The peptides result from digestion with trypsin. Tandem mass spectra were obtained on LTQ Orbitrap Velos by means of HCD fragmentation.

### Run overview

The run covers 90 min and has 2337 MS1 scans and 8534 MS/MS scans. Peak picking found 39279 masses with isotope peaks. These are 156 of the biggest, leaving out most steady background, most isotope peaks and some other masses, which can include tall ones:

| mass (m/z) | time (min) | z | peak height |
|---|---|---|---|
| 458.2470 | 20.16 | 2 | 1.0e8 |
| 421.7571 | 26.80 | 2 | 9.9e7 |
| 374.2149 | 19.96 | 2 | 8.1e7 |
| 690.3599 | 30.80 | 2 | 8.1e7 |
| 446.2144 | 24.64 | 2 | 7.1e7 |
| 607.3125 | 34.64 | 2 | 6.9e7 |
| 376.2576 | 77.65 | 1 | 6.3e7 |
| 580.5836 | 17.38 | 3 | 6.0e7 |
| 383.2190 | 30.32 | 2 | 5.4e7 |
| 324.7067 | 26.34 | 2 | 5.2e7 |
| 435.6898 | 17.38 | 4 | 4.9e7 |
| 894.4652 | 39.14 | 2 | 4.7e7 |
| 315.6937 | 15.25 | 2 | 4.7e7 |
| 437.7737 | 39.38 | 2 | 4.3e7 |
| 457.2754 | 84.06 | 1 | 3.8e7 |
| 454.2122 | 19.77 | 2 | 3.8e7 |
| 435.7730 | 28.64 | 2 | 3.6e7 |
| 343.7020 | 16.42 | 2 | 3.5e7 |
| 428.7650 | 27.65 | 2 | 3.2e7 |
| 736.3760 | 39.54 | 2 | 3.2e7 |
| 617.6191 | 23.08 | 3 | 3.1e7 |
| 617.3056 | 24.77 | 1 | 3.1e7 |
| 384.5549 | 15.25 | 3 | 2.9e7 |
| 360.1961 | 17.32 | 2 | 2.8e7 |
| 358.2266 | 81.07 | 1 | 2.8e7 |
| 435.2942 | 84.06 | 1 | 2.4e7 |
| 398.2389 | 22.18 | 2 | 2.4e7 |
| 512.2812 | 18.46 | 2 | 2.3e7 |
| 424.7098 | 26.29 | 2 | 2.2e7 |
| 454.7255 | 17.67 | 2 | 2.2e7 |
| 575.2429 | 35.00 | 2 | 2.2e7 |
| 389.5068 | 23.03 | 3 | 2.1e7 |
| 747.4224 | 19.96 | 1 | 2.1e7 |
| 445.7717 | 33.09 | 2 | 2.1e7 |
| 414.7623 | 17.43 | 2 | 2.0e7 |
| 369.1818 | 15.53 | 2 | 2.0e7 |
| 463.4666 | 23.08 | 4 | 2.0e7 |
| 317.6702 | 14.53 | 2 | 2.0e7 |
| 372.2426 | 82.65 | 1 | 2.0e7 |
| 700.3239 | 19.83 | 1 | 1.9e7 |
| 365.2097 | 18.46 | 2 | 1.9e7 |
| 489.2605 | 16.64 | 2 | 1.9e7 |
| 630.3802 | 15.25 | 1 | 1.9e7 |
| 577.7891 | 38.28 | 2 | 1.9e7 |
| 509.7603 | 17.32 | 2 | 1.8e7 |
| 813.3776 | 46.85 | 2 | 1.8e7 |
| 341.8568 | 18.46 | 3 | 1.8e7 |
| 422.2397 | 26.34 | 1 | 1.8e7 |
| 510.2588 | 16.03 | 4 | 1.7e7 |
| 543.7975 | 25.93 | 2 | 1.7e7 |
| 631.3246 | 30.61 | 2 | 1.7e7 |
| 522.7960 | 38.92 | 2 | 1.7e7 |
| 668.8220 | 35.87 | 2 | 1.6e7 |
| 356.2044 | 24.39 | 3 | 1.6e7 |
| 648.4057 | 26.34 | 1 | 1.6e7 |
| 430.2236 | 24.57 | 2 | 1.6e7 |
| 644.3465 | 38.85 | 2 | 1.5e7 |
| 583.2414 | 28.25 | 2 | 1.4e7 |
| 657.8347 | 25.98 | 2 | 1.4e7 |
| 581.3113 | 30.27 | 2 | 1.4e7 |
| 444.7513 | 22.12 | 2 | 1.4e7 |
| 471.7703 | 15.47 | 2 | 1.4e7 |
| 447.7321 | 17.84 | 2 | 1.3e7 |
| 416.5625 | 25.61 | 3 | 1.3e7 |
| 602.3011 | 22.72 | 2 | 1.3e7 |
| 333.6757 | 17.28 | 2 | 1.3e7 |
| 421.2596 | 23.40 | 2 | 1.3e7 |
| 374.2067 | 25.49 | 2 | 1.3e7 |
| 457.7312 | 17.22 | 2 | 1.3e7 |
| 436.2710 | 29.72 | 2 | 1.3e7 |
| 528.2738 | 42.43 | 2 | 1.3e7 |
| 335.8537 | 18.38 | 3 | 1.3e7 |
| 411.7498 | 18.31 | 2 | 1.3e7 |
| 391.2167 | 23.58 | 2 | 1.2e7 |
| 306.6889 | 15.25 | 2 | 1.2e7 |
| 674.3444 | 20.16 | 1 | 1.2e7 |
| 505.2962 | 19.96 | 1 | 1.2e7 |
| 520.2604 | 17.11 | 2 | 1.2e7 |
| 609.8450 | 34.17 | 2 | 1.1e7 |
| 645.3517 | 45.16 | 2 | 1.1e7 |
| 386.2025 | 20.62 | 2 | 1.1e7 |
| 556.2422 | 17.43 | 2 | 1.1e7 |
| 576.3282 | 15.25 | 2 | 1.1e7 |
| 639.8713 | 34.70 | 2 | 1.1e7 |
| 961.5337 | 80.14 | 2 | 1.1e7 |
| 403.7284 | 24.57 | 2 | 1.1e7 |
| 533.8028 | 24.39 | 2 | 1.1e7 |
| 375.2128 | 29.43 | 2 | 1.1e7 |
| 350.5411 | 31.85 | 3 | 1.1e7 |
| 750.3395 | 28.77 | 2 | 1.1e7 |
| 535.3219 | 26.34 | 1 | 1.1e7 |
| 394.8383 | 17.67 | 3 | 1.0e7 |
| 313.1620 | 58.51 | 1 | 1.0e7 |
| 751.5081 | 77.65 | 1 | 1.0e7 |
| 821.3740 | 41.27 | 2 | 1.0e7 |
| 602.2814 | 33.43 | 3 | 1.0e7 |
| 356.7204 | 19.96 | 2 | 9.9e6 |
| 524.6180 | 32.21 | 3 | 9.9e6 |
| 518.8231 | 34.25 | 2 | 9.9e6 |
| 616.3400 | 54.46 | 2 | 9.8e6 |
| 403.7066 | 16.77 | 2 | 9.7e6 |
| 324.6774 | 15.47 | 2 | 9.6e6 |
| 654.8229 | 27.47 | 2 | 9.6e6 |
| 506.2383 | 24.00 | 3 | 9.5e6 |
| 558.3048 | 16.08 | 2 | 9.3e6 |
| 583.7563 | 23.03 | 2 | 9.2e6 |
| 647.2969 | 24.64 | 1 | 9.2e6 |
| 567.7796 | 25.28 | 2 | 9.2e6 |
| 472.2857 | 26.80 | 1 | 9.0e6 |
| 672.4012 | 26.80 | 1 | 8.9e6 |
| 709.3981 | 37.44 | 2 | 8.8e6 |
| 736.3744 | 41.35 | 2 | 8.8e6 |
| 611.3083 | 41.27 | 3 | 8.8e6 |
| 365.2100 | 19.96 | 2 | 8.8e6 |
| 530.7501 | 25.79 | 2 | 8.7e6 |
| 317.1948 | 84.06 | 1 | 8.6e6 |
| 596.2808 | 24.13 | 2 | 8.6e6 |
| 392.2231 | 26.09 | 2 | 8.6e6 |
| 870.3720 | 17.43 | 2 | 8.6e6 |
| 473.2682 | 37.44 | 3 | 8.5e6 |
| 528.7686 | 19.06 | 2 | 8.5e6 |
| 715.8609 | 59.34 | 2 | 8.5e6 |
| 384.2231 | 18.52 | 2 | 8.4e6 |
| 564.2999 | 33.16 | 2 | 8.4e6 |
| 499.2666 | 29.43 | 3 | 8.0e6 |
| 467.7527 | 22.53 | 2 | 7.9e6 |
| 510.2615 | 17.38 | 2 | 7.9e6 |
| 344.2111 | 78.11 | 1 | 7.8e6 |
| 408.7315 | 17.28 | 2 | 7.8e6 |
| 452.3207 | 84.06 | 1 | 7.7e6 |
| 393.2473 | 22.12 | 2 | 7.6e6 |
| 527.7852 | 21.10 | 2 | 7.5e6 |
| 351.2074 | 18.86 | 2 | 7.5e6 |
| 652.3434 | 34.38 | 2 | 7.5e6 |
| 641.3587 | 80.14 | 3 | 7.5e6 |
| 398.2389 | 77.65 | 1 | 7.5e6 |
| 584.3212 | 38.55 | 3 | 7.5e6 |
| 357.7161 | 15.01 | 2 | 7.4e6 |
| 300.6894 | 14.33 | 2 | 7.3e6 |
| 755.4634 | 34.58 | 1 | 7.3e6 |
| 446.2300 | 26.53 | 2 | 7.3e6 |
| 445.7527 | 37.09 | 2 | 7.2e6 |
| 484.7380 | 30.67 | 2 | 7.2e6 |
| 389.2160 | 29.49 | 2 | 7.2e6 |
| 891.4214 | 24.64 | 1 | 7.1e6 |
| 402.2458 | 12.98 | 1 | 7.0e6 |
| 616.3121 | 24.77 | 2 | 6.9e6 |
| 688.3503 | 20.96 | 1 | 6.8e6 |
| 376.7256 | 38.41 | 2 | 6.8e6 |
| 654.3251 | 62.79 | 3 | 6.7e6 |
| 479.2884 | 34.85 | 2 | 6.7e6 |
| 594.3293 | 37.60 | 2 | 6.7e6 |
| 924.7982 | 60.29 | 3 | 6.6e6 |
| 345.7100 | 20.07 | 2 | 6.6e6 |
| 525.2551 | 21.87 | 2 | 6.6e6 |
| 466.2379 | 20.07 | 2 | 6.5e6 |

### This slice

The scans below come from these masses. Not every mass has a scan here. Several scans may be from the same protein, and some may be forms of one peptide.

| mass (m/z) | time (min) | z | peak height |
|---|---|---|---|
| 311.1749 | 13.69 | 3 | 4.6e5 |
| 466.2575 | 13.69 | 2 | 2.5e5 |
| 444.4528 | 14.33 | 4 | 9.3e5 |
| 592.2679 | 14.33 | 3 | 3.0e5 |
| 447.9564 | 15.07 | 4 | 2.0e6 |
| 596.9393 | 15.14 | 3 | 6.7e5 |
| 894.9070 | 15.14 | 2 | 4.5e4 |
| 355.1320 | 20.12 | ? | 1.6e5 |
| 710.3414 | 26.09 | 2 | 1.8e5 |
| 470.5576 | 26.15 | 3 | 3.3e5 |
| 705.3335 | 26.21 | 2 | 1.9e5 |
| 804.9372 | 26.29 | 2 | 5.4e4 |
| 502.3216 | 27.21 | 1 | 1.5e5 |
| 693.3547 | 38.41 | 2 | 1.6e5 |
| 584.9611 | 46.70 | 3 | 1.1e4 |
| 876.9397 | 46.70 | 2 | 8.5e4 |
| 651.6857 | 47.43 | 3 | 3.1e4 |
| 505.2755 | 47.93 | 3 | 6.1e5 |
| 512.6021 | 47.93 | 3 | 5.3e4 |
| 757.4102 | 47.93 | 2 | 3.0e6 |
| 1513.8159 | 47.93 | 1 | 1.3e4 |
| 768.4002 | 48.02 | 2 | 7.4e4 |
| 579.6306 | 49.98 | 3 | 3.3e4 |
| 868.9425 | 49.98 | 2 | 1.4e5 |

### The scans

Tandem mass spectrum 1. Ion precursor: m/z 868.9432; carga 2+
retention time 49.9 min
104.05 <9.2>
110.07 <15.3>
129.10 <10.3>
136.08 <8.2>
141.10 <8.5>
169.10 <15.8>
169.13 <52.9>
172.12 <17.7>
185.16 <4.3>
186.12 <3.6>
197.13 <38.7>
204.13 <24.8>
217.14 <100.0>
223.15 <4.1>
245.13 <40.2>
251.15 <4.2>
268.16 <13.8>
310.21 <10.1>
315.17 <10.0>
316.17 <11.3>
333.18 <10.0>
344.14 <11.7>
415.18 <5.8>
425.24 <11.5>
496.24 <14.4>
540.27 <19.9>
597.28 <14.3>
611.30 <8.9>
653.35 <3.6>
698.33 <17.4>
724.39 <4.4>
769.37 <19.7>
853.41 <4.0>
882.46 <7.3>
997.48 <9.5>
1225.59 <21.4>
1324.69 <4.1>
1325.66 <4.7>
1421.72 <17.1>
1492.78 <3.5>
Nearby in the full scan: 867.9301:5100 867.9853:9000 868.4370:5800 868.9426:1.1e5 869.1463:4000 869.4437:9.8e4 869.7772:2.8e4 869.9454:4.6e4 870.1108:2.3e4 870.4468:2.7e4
Call: MIAPVLDDIATTYEGK
Posterior probability: 0.99
Alternative assignments: none
What each peak is: {"imm M": 104.05, "y1-H2O": 129.10, "imm Y": 136.08, "int(AP-CO)": 141.10, "int(AP)": 169.10, "int(PV-CO)": 169.13, "y2-H2O": 186.12, "int(PV)": 197.13, "y2": 204.13, "a2": 217.14, "b2": 245.13, "int(APV)": 268.16, "int(PVL)": 310.21, "y3-H2O": 315.17, "b3": 316.17, "y3": 333.18, "int(LDD)": 344.14, "int(DDIA)": 415.18, "int(PVLD)": 425.24, "y4": 496.24, "int(PVLDD)": 540.27, "y5": 597.28, "int(PVLDDI)": 653.35, "y6": 698.33, "y7": 769.37, "y8": 882.46, "y9": 997.48, "y11": 1225.59, "y13": 1421.72}

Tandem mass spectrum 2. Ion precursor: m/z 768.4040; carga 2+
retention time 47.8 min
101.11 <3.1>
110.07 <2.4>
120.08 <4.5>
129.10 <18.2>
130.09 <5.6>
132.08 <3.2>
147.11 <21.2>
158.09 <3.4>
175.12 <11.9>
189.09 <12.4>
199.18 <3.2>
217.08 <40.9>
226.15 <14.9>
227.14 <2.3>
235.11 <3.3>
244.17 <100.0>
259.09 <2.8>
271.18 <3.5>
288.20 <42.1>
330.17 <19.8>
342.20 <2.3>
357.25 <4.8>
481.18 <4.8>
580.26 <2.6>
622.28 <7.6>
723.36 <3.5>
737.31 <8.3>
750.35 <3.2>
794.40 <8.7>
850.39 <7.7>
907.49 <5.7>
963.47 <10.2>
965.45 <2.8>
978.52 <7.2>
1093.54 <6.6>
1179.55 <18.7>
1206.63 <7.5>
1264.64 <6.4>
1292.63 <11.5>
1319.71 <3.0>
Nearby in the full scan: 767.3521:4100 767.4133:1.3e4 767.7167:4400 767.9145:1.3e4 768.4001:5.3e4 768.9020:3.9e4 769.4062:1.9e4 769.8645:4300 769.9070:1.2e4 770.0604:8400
Call: SELIDAIAASADIPK plus a sodium ion in place of a proton (+21.982 Da), site not determined
Posterior probability: 0.90
Alternative assignments: none
What each peak is: {"imm K": 101.11, "y1-H2O": 129.10, "y1-NH3": 130.09, "y1": 147.11, "a2": 189.09, "b2": 217.08, "y2-H2O": 226.15, "y2-NH3": 227.14, "y2": 244.17, "b3": 330.17, "int(LID)": 342.20, "y3": 357.25, "y7": 723.36, "y8": 794.40, "y9": 907.49, "y10": 978.52, "y11": 1093.54, "b12": 1179.55, "y12": 1206.63, "a13": 1264.64, "b13": 1292.63, "y13": 1319.71}

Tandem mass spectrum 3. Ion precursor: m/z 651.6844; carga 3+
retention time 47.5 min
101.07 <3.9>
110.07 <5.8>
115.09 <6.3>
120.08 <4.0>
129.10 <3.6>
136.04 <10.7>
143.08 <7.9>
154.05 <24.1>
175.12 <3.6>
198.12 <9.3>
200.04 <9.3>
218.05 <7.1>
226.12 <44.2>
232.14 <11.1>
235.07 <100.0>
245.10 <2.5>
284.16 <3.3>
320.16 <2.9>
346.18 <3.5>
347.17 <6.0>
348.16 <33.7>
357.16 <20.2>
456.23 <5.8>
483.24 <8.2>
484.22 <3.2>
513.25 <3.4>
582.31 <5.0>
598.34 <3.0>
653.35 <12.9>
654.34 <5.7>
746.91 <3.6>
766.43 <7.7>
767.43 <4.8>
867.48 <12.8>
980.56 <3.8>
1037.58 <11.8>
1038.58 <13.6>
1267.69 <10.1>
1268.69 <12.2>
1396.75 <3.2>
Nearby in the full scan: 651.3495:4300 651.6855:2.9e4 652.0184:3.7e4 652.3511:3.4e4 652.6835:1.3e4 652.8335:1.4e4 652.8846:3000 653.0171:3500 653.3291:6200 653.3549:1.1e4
Call: SM(+15.99)ILPQMVGLTIAVHNGR
Posterior probability: 0.99
Alternative assignments: none
What each peak is: {"imm Q": 101.07, "imm H": 110.07, "y1": 175.12, "int(PQ-CO)": 198.12, "int(PQ)": 226.12, "y2": 232.14, "b2": 235.07, "b3-CH4SO": 284.16, "a3": 320.16, "y3": 346.18, "b3": 348.16, "int(PQM)": 357.16, "int(PQMV)": 456.23, "y4": 483.24, "int(PQMVG)": 513.25, "y5": 582.31, "y6": 653.35, "y14 2+": 746.91, "y7": 766.43, "y8": 867.48, "y9": 980.56, "y10": 1037.58, "y10 isotope": 1038.58, "y12": 1267.69, "y12 isotope": 1268.69}

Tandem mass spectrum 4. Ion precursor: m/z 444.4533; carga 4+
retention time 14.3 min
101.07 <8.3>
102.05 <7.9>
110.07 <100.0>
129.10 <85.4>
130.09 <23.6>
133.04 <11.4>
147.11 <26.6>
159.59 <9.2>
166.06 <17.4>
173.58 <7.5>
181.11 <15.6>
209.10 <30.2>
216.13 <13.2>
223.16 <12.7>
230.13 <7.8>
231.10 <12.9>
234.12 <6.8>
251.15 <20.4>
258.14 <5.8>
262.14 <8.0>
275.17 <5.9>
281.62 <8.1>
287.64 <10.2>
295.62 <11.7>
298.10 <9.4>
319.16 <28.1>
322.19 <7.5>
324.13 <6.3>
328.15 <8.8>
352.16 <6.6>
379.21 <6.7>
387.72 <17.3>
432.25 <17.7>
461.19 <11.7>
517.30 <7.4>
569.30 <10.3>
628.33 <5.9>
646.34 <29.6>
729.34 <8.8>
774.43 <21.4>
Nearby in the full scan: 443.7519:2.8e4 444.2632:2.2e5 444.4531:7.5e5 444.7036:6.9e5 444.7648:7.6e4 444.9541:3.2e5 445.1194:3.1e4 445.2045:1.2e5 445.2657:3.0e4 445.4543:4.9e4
Call: LHAHDETNQC(+57.02)HIGDK
Posterior probability: 0.99
Alternative assignments: none
What each peak is: {"imm Q": 101.07, "imm E": 102.05, "imm H": 110.07, "y1-H2O": 129.10, "y1-NH3": 130.09, "imm C(cam)": 133.04, "y1": 147.11, "int(HA-CO)": 181.11, "int(HA)": 209.10, "a2": 223.16, "b4 2+": 230.13, "int(ET)": 231.10, "b2": 251.15, "y2": 262.14, "b5 2+": 287.64, "int(C(+57.02)H)": 298.10, "y3": 319.16, "b3": 322.19, "int(AHD)": 324.13, "b6 2+": 352.16, "y4": 432.25, "int(HAHD)": 461.19, "y5": 569.30, "y6": 729.34}

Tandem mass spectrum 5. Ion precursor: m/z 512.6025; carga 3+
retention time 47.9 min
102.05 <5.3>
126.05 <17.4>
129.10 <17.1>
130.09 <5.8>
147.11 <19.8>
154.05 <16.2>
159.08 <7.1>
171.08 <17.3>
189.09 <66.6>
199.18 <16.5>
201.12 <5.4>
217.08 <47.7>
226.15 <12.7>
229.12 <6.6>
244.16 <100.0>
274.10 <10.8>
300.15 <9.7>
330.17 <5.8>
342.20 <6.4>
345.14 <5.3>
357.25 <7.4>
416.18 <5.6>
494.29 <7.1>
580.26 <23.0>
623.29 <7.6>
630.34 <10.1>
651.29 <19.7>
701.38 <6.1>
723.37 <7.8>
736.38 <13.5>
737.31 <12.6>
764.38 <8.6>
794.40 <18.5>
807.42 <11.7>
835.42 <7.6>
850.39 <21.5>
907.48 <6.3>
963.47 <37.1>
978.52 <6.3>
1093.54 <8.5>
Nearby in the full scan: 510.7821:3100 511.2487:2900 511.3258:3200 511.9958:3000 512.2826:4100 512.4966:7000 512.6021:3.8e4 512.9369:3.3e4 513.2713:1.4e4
The same neutral mass as scan 2, at another charge and at about the same time. A modification may sit on another residue here, which would move the fragments between the two sites. The peaks in common include scan 2's b2, b3, y1, y2, y3 and y11.
Call: SELIDAIAASADIPK, carrying a sodium ion in place of a proton (+21.982 Da) at an undetermined site
Posterior probability: 0.90
Alternative assignments: none
What each peak is: {"imm E": 102.05, "y1-H2O": 129.10, "y1-NH3": 130.09, "y1": 147.11, "int(AS)": 159.08, "a2": 189.09, "int(DI-CO)": 201.12, "b2": 217.08, "y2-H2O": 226.15, "int(DI)": 229.12, "y2": 244.16, "int(SAD)": 274.10, "int(ADI)": 300.15, "b3": 330.17, "int(ASAD)": 345.14, "y3": 357.25, "b5": 580.26, "y6": 630.34, "b6": 651.29, "y7": 701.38, "a7": 736.38, "b7": 764.38, "a8": 807.42, "b8": 835.42, "y11": 1093.54}

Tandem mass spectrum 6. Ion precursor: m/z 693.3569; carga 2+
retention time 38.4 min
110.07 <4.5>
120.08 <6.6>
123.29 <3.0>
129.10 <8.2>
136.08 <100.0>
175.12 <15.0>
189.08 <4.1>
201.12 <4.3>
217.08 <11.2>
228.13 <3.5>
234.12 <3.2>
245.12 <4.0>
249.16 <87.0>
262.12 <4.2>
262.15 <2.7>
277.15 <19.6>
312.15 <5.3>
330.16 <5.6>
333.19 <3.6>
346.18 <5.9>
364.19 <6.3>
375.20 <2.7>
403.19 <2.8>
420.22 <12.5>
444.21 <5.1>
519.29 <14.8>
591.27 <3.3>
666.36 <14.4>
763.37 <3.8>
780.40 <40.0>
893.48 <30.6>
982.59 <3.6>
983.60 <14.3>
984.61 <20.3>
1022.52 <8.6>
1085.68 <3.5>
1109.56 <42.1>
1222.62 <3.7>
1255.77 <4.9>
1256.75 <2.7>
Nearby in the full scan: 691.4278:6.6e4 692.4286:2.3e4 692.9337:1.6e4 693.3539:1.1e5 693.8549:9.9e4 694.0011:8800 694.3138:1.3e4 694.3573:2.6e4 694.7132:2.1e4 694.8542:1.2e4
Call: YISEINFVSASR
Posterior probability: 0.99
Alternative assignments: none
What each peak is: {"imm F": 120.08, "imm Y": 136.08, "y1": 175.12, "int(SE-CO)": 189.08, "int(IS)": 201.12, "int(SE)": 217.08, "int(IN)": 228.13, "int(NF-CO)": 234.12, "y2-NH3": 245.12, "a2": 249.16, "int(NF)": 262.12, "y2": 262.15, "b2": 277.15, "int(ISE-H2O)": 312.15, "int(ISE)": 330.16, "y3": 333.19, "b3-H2O": 346.18, "b3": 364.19, "y4-NH3": 403.19, "y4": 420.22, "int(SEIN)": 444.21, "y5": 519.29, "y6": 666.36, "y7-NH3": 763.37, "y7": 780.40, "y8": 893.48, "y9": 1022.52, "y10": 1109.56}

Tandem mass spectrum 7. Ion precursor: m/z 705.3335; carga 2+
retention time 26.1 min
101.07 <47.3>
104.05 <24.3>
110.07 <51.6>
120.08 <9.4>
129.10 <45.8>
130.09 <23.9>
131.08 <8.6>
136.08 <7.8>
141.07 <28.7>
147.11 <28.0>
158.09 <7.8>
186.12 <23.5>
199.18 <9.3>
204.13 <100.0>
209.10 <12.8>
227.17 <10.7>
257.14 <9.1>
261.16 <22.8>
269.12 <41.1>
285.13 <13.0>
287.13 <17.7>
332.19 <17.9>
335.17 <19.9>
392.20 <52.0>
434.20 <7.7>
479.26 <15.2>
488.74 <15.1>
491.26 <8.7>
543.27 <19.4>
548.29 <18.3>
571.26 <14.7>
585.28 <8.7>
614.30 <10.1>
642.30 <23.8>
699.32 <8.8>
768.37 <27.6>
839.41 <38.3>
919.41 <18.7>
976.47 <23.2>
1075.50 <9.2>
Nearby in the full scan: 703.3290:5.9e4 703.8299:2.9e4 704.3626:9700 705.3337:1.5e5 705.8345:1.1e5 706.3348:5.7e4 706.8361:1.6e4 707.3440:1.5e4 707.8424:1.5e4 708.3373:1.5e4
Call: GTQFHAGYGVGMGK
Posterior probability: 0.99
Alternative assignments: none
What each peak is: {"imm Q": 101.07, "imm M": 104.05, "imm H": 110.07, "imm F": 120.08, "y1-H2O": 129.10, "y1-NH3": 130.09, "a2": 131.08, "imm Y": 136.08, "b2-H2O": 141.07, "y1": 147.11, "y2-H2O": 186.12, "y2": 204.13, "int(HA)": 209.10, "int(FH-CO)": 257.14, "b3-H2O": 269.12, "int(FH)": 285.13, "b3": 287.13, "y3": 335.17, "y4": 392.20, "b4": 434.20, "y10 2+": 488.74, "y5": 491.26, "a5": 543.27, "y6": 548.29, "b5": 571.26, "a6": 614.30, "b6": 642.30, "b7": 699.32, "y8": 768.37, "y9": 839.41, "b9": 919.41, "y10": 976.47, "b11": 1075.50}

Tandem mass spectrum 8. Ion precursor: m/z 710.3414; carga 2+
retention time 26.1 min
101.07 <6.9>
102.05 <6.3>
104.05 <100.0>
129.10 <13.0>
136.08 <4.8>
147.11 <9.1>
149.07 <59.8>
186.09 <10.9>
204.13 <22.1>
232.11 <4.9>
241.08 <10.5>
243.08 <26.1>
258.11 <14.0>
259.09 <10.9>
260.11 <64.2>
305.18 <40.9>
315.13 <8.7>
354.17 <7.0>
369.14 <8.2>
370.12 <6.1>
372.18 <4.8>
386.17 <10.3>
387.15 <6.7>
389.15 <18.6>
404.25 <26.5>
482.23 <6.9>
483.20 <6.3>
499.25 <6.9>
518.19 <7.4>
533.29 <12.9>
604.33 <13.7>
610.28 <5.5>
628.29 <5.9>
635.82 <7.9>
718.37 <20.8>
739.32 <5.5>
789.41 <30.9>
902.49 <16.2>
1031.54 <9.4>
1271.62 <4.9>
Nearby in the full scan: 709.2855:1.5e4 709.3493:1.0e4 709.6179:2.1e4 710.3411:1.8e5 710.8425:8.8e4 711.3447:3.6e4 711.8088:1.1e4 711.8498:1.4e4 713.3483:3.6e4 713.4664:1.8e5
Call: MQEELANAEVTGK
Posterior probability: 0.99
Alternative assignments: none
What each peak is: {"imm Q": 101.07, "imm E": 102.05, "imm M": 104.05, "y1-H2O": 129.10, "y1": 147.11, "int(AN)": 186.09, "y2": 204.13, "a2": 232.11, "int(EE-H2O)": 241.08, "b2-NH3": 243.08, "int(QE)": 258.11, "int(EE)": 259.09, "b2": 260.11, "y3": 305.18, "int(NAE)": 315.13, "int(EEL-H2O)": 354.17, "int(QEE-H2O)": 369.14, "int(EEL)": 372.18, "int(ANAE)": 386.17, "int(QEE)": 387.15, "b3": 389.15, "y4": 404.25, "b4": 518.19, "y5": 533.29, "y6": 604.33, "y12-H2O 2+": 635.82, "y7": 718.37, "y8": 789.41, "y9": 902.49, "y10": 1031.54, "y12-NH3": 1271.62}

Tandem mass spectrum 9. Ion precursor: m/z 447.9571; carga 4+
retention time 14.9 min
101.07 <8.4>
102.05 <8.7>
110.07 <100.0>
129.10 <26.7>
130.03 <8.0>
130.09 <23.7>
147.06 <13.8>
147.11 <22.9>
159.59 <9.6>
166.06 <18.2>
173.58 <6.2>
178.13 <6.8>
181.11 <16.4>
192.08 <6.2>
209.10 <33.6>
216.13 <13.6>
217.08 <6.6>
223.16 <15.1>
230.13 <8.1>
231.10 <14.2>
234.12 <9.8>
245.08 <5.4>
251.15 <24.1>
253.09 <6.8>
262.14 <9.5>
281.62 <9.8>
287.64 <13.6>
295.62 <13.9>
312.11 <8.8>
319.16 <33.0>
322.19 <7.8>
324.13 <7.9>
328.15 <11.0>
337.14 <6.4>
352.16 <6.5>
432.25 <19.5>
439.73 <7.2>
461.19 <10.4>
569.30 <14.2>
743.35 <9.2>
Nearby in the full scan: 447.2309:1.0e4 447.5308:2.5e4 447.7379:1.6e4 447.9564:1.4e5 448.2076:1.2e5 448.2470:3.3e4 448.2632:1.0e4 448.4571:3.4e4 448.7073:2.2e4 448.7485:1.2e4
Against scan 4, the neutral mass is about 14.02 Da heavier. Recurring here: scan 4's b4 2+, b5 2+, b6 2+, y1, y2, y3, y4 and y5. Moved by the same mass: scan 4's y6 to 743.35.
Call: LHAHDETNQC(+71.04)HIGDK
Posterior probability: 0.90
Alternative assignments: none
What each peak is: {"imm Q": 101.07, "imm E": 102.05, "imm H": 110.07, "y1-H2O": 129.10, "y1-NH3": 130.09, "y1": 147.11, "int(HA-CO)": 181.11, "int(HA)": 209.10, "int(DE-CO)": 217.08, "a2": 223.16, "b4 2+": 230.13, "int(ET)": 231.10, "int(DE)": 245.08, "b2": 251.15, "int(HD)": 253.09, "y2": 262.14, "b5 2+": 287.64, "int(C(+71.04)H)": 312.11, "y3": 319.16, "b3": 322.19, "int(AHD)": 324.13, "b6 2+": 352.16, "y4": 432.25, "int(HAHD)": 461.19, "y5": 569.30, "y6": 743.35}

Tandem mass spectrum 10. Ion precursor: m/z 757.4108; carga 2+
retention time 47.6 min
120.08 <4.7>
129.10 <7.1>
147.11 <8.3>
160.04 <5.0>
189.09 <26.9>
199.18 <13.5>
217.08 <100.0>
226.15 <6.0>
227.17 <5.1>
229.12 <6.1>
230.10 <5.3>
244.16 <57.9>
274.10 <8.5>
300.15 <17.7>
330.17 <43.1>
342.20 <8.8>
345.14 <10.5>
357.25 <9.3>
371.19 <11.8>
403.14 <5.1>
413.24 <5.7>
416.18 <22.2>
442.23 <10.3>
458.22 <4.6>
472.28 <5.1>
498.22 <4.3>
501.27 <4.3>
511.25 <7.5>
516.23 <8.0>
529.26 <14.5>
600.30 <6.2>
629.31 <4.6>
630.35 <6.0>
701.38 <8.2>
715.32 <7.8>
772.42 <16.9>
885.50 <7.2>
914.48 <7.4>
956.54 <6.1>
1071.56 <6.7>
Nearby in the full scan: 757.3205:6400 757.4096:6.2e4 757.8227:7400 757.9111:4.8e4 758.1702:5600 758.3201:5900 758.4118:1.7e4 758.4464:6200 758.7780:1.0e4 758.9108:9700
Compared with scan 5, the neutral mass is about 21.98 Da lighter. The peaks in common include that scan's b2, b3, y1, y2, y3, y6 and y7. Shifted by that mass: scan 5's b6 to 629.31, y11 to 1071.56.
Call: SELIDAIAASADIPK
Posterior probability: 0.99
Alternative assignments: none
What each peak is: {"y1-H2O": 129.10, "y1": 147.11, "a2": 189.09, "int(LI-CO)": 199.18, "b2": 217.08, "y2-H2O": 226.15, "int(LI)": 227.17, "int(ID)": 229.12, "y2": 244.16, "int(SAD)": 274.10, "int(IDA)": 300.15, "b3": 330.17, "int(LID)": 342.20, "int(ASAD)": 345.14, "y3": 357.25, "int(DAIA)": 371.19, "int(LIDA)": 413.24, "y4": 472.28, "b6": 629.31, "y6": 630.35, "y7": 701.38, "y8": 772.42, "y9": 885.50, "y10": 956.54, "y11": 1071.56}

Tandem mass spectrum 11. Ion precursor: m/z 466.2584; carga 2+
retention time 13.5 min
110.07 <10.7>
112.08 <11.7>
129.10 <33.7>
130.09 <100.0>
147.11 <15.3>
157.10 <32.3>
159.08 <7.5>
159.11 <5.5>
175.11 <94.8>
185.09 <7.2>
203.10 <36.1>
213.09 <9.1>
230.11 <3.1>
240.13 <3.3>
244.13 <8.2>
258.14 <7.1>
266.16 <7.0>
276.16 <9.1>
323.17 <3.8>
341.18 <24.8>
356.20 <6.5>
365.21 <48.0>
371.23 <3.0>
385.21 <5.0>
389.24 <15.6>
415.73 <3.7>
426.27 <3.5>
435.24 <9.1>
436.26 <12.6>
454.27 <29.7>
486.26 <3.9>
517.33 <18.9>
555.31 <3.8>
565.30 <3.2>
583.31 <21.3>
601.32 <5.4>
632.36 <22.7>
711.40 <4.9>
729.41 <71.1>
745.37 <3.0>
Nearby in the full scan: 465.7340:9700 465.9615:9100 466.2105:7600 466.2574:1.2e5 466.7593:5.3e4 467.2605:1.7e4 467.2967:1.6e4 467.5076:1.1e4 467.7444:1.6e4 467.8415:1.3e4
Call: TTPDKLEK
Posterior probability: 0.99
Alternative assignments: none
What each peak is: {"y1-H2O": 129.10, "y1-NH3": 130.09, "y1": 147.11, "a2": 175.11, "b2-H2O": 185.09, "b2": 203.10, "int(PD)": 213.09, "int(DK)": 244.13, "y2-H2O": 258.14, "y2": 276.16, "int(PDK)": 341.18, "y6-H2O 2+": 356.20, "y6 2+": 365.21, "y3-H2O": 371.23, "y3": 389.24, "y7 2+": 415.73, "int(PDKL)": 454.27, "int(DKLE)": 486.26, "y4": 517.33, "int(PDKLE)": 583.31, "y5": 632.36, "y6-H2O": 711.40, "y6": 729.41}

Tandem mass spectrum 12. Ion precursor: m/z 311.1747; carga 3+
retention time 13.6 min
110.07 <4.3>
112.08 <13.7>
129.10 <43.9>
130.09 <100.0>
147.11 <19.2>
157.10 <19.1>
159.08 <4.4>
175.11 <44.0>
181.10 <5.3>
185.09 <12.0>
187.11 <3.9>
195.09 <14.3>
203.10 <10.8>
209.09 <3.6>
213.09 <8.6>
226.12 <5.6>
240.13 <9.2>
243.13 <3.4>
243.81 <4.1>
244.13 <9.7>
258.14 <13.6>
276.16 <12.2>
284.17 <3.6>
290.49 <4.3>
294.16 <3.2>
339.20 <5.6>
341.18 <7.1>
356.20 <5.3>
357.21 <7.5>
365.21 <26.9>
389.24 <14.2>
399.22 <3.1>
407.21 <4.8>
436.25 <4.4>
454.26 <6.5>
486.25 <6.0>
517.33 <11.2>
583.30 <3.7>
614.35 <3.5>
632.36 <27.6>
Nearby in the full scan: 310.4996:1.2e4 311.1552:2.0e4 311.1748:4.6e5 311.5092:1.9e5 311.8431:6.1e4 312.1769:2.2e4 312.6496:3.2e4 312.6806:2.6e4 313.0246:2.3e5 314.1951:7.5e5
The same neutral mass as scan 11, in a different charge state and at about the same time. The peaks in common include scan 11's b2, y1, y2, y3, y4, y5 and y6 2+.
Call: TTPDKLEK
Posterior probability: 0.99
Alternative assignments: none
What each peak is: {"y1-H2O": 129.10, "y1-NH3": 130.09, "y1": 147.11, "a2": 175.11, "b2-H2O": 185.09, "b2": 203.10, "int(PD)": 213.09, "int(LE)": 243.13, "y6 3+": 243.81, "int(DK)": 244.13, "y2-H2O": 258.14, "y2": 276.16, "int(PDK)": 341.18, "y6-H2O 2+": 356.20, "int(DKL)": 357.21, "y6 2+": 365.21, "y3": 389.24, "int(PDKL)": 454.26, "int(DKLE)": 486.25, "y4": 517.33, "int(PDKLE)": 583.30, "y5-H2O": 614.35, "y5": 632.36}

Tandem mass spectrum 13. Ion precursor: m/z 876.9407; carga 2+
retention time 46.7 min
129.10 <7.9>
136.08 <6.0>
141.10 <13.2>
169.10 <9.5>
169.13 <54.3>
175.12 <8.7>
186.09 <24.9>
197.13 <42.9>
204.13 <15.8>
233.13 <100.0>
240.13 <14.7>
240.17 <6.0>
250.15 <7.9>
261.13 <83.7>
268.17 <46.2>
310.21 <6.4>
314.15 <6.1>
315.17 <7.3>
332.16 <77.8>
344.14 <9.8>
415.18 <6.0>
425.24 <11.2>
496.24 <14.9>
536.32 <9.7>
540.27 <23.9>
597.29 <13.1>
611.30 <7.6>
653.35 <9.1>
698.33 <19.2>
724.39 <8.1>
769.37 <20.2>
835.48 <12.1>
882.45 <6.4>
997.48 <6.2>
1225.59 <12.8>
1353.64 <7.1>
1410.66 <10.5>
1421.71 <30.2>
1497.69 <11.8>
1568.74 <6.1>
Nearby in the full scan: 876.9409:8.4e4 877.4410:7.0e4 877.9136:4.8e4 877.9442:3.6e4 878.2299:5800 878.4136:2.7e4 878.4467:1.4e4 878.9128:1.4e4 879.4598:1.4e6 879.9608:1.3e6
Compared with scan 1, the neutral mass is about 15.99 Da heavier. The peaks in common include scan 1's y4, y5, y6, y7, y8, y9, y11 and y13. Shifted by that mass: scan 1's b2 to 261.13, b3 to 332.16.
Call: M(+15.99)IAPVLDDIATTYEGK
Posterior probability: 0.99
Alternative assignments: none
What each peak is: {"y1-H2O": 129.10, "imm Y": 136.08, "int(AP-CO)": 141.10, "int(AP)": 169.10, "b2-CH4SO": 197.13, "y2": 204.13, "a2": 233.13, "b2": 261.13, "b3-CH4SO": 268.17, "int(PVL)": 310.21, "b3-H2O": 314.15, "y3-H2O": 315.17, "b3": 332.16, "int(LDD)": 344.14, "int(DDIA)": 415.18, "int(PVLD)": 425.24, "y4": 496.24, "int(PVLDD)": 540.27, "y5": 597.29, "int(PVLDDI)": 653.35, "y6": 698.33, "y7": 769.37, "y8": 882.45, "y9": 997.48, "y11": 1225.59, "y13": 1421.71}

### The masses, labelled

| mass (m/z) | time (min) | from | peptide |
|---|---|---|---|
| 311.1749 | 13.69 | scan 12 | TTPDKLEK |
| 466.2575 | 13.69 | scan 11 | TTPDKLEK |
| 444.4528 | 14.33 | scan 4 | LHAHDETNQC(+57.02)HIGDK |
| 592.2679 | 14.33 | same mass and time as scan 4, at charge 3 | LHAHDETNQC(+57.02)HIGDK |
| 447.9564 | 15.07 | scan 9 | LHAHDETNQC(+71.04)HIGDK |
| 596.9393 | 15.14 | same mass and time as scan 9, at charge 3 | LHAHDETNQC(+71.04)HIGDK |
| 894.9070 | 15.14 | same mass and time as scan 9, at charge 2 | LHAHDETNQC(+71.04)HIGDK |
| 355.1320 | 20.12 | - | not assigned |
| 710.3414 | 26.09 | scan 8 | MQEELANAEVTGK |
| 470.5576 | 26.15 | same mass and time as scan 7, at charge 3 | GTQFHAGYGVGMGK |
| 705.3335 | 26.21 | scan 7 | GTQFHAGYGVGMGK |
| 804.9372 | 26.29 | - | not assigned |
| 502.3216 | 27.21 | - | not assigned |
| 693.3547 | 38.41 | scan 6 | YISEINFVSASR |
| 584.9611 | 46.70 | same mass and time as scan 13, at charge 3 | M(+15.99)IAPVLDDIATTYEGK |
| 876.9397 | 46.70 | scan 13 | M(+15.99)IAPVLDDIATTYEGK |
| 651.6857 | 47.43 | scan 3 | SM(+15.99)ILPQMVGLTIAVHNGR |
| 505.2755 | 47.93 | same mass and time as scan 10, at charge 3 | SELIDAIAASADIPK |
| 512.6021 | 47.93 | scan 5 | SELIDAIAASADIPK plus a sodium ion in place of a proton (+21.982 Da), site not determined |
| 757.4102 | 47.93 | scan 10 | SELIDAIAASADIPK |
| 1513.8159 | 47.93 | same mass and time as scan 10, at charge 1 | SELIDAIAASADIPK |
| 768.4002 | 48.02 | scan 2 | SELIDAIAASADIPK plus a sodium ion in place of a proton (+21.982 Da), site not determined |
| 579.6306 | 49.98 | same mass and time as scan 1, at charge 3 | MIAPVLDDIATTYEGK |
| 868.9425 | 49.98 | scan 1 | MIAPVLDDIATTYEGK |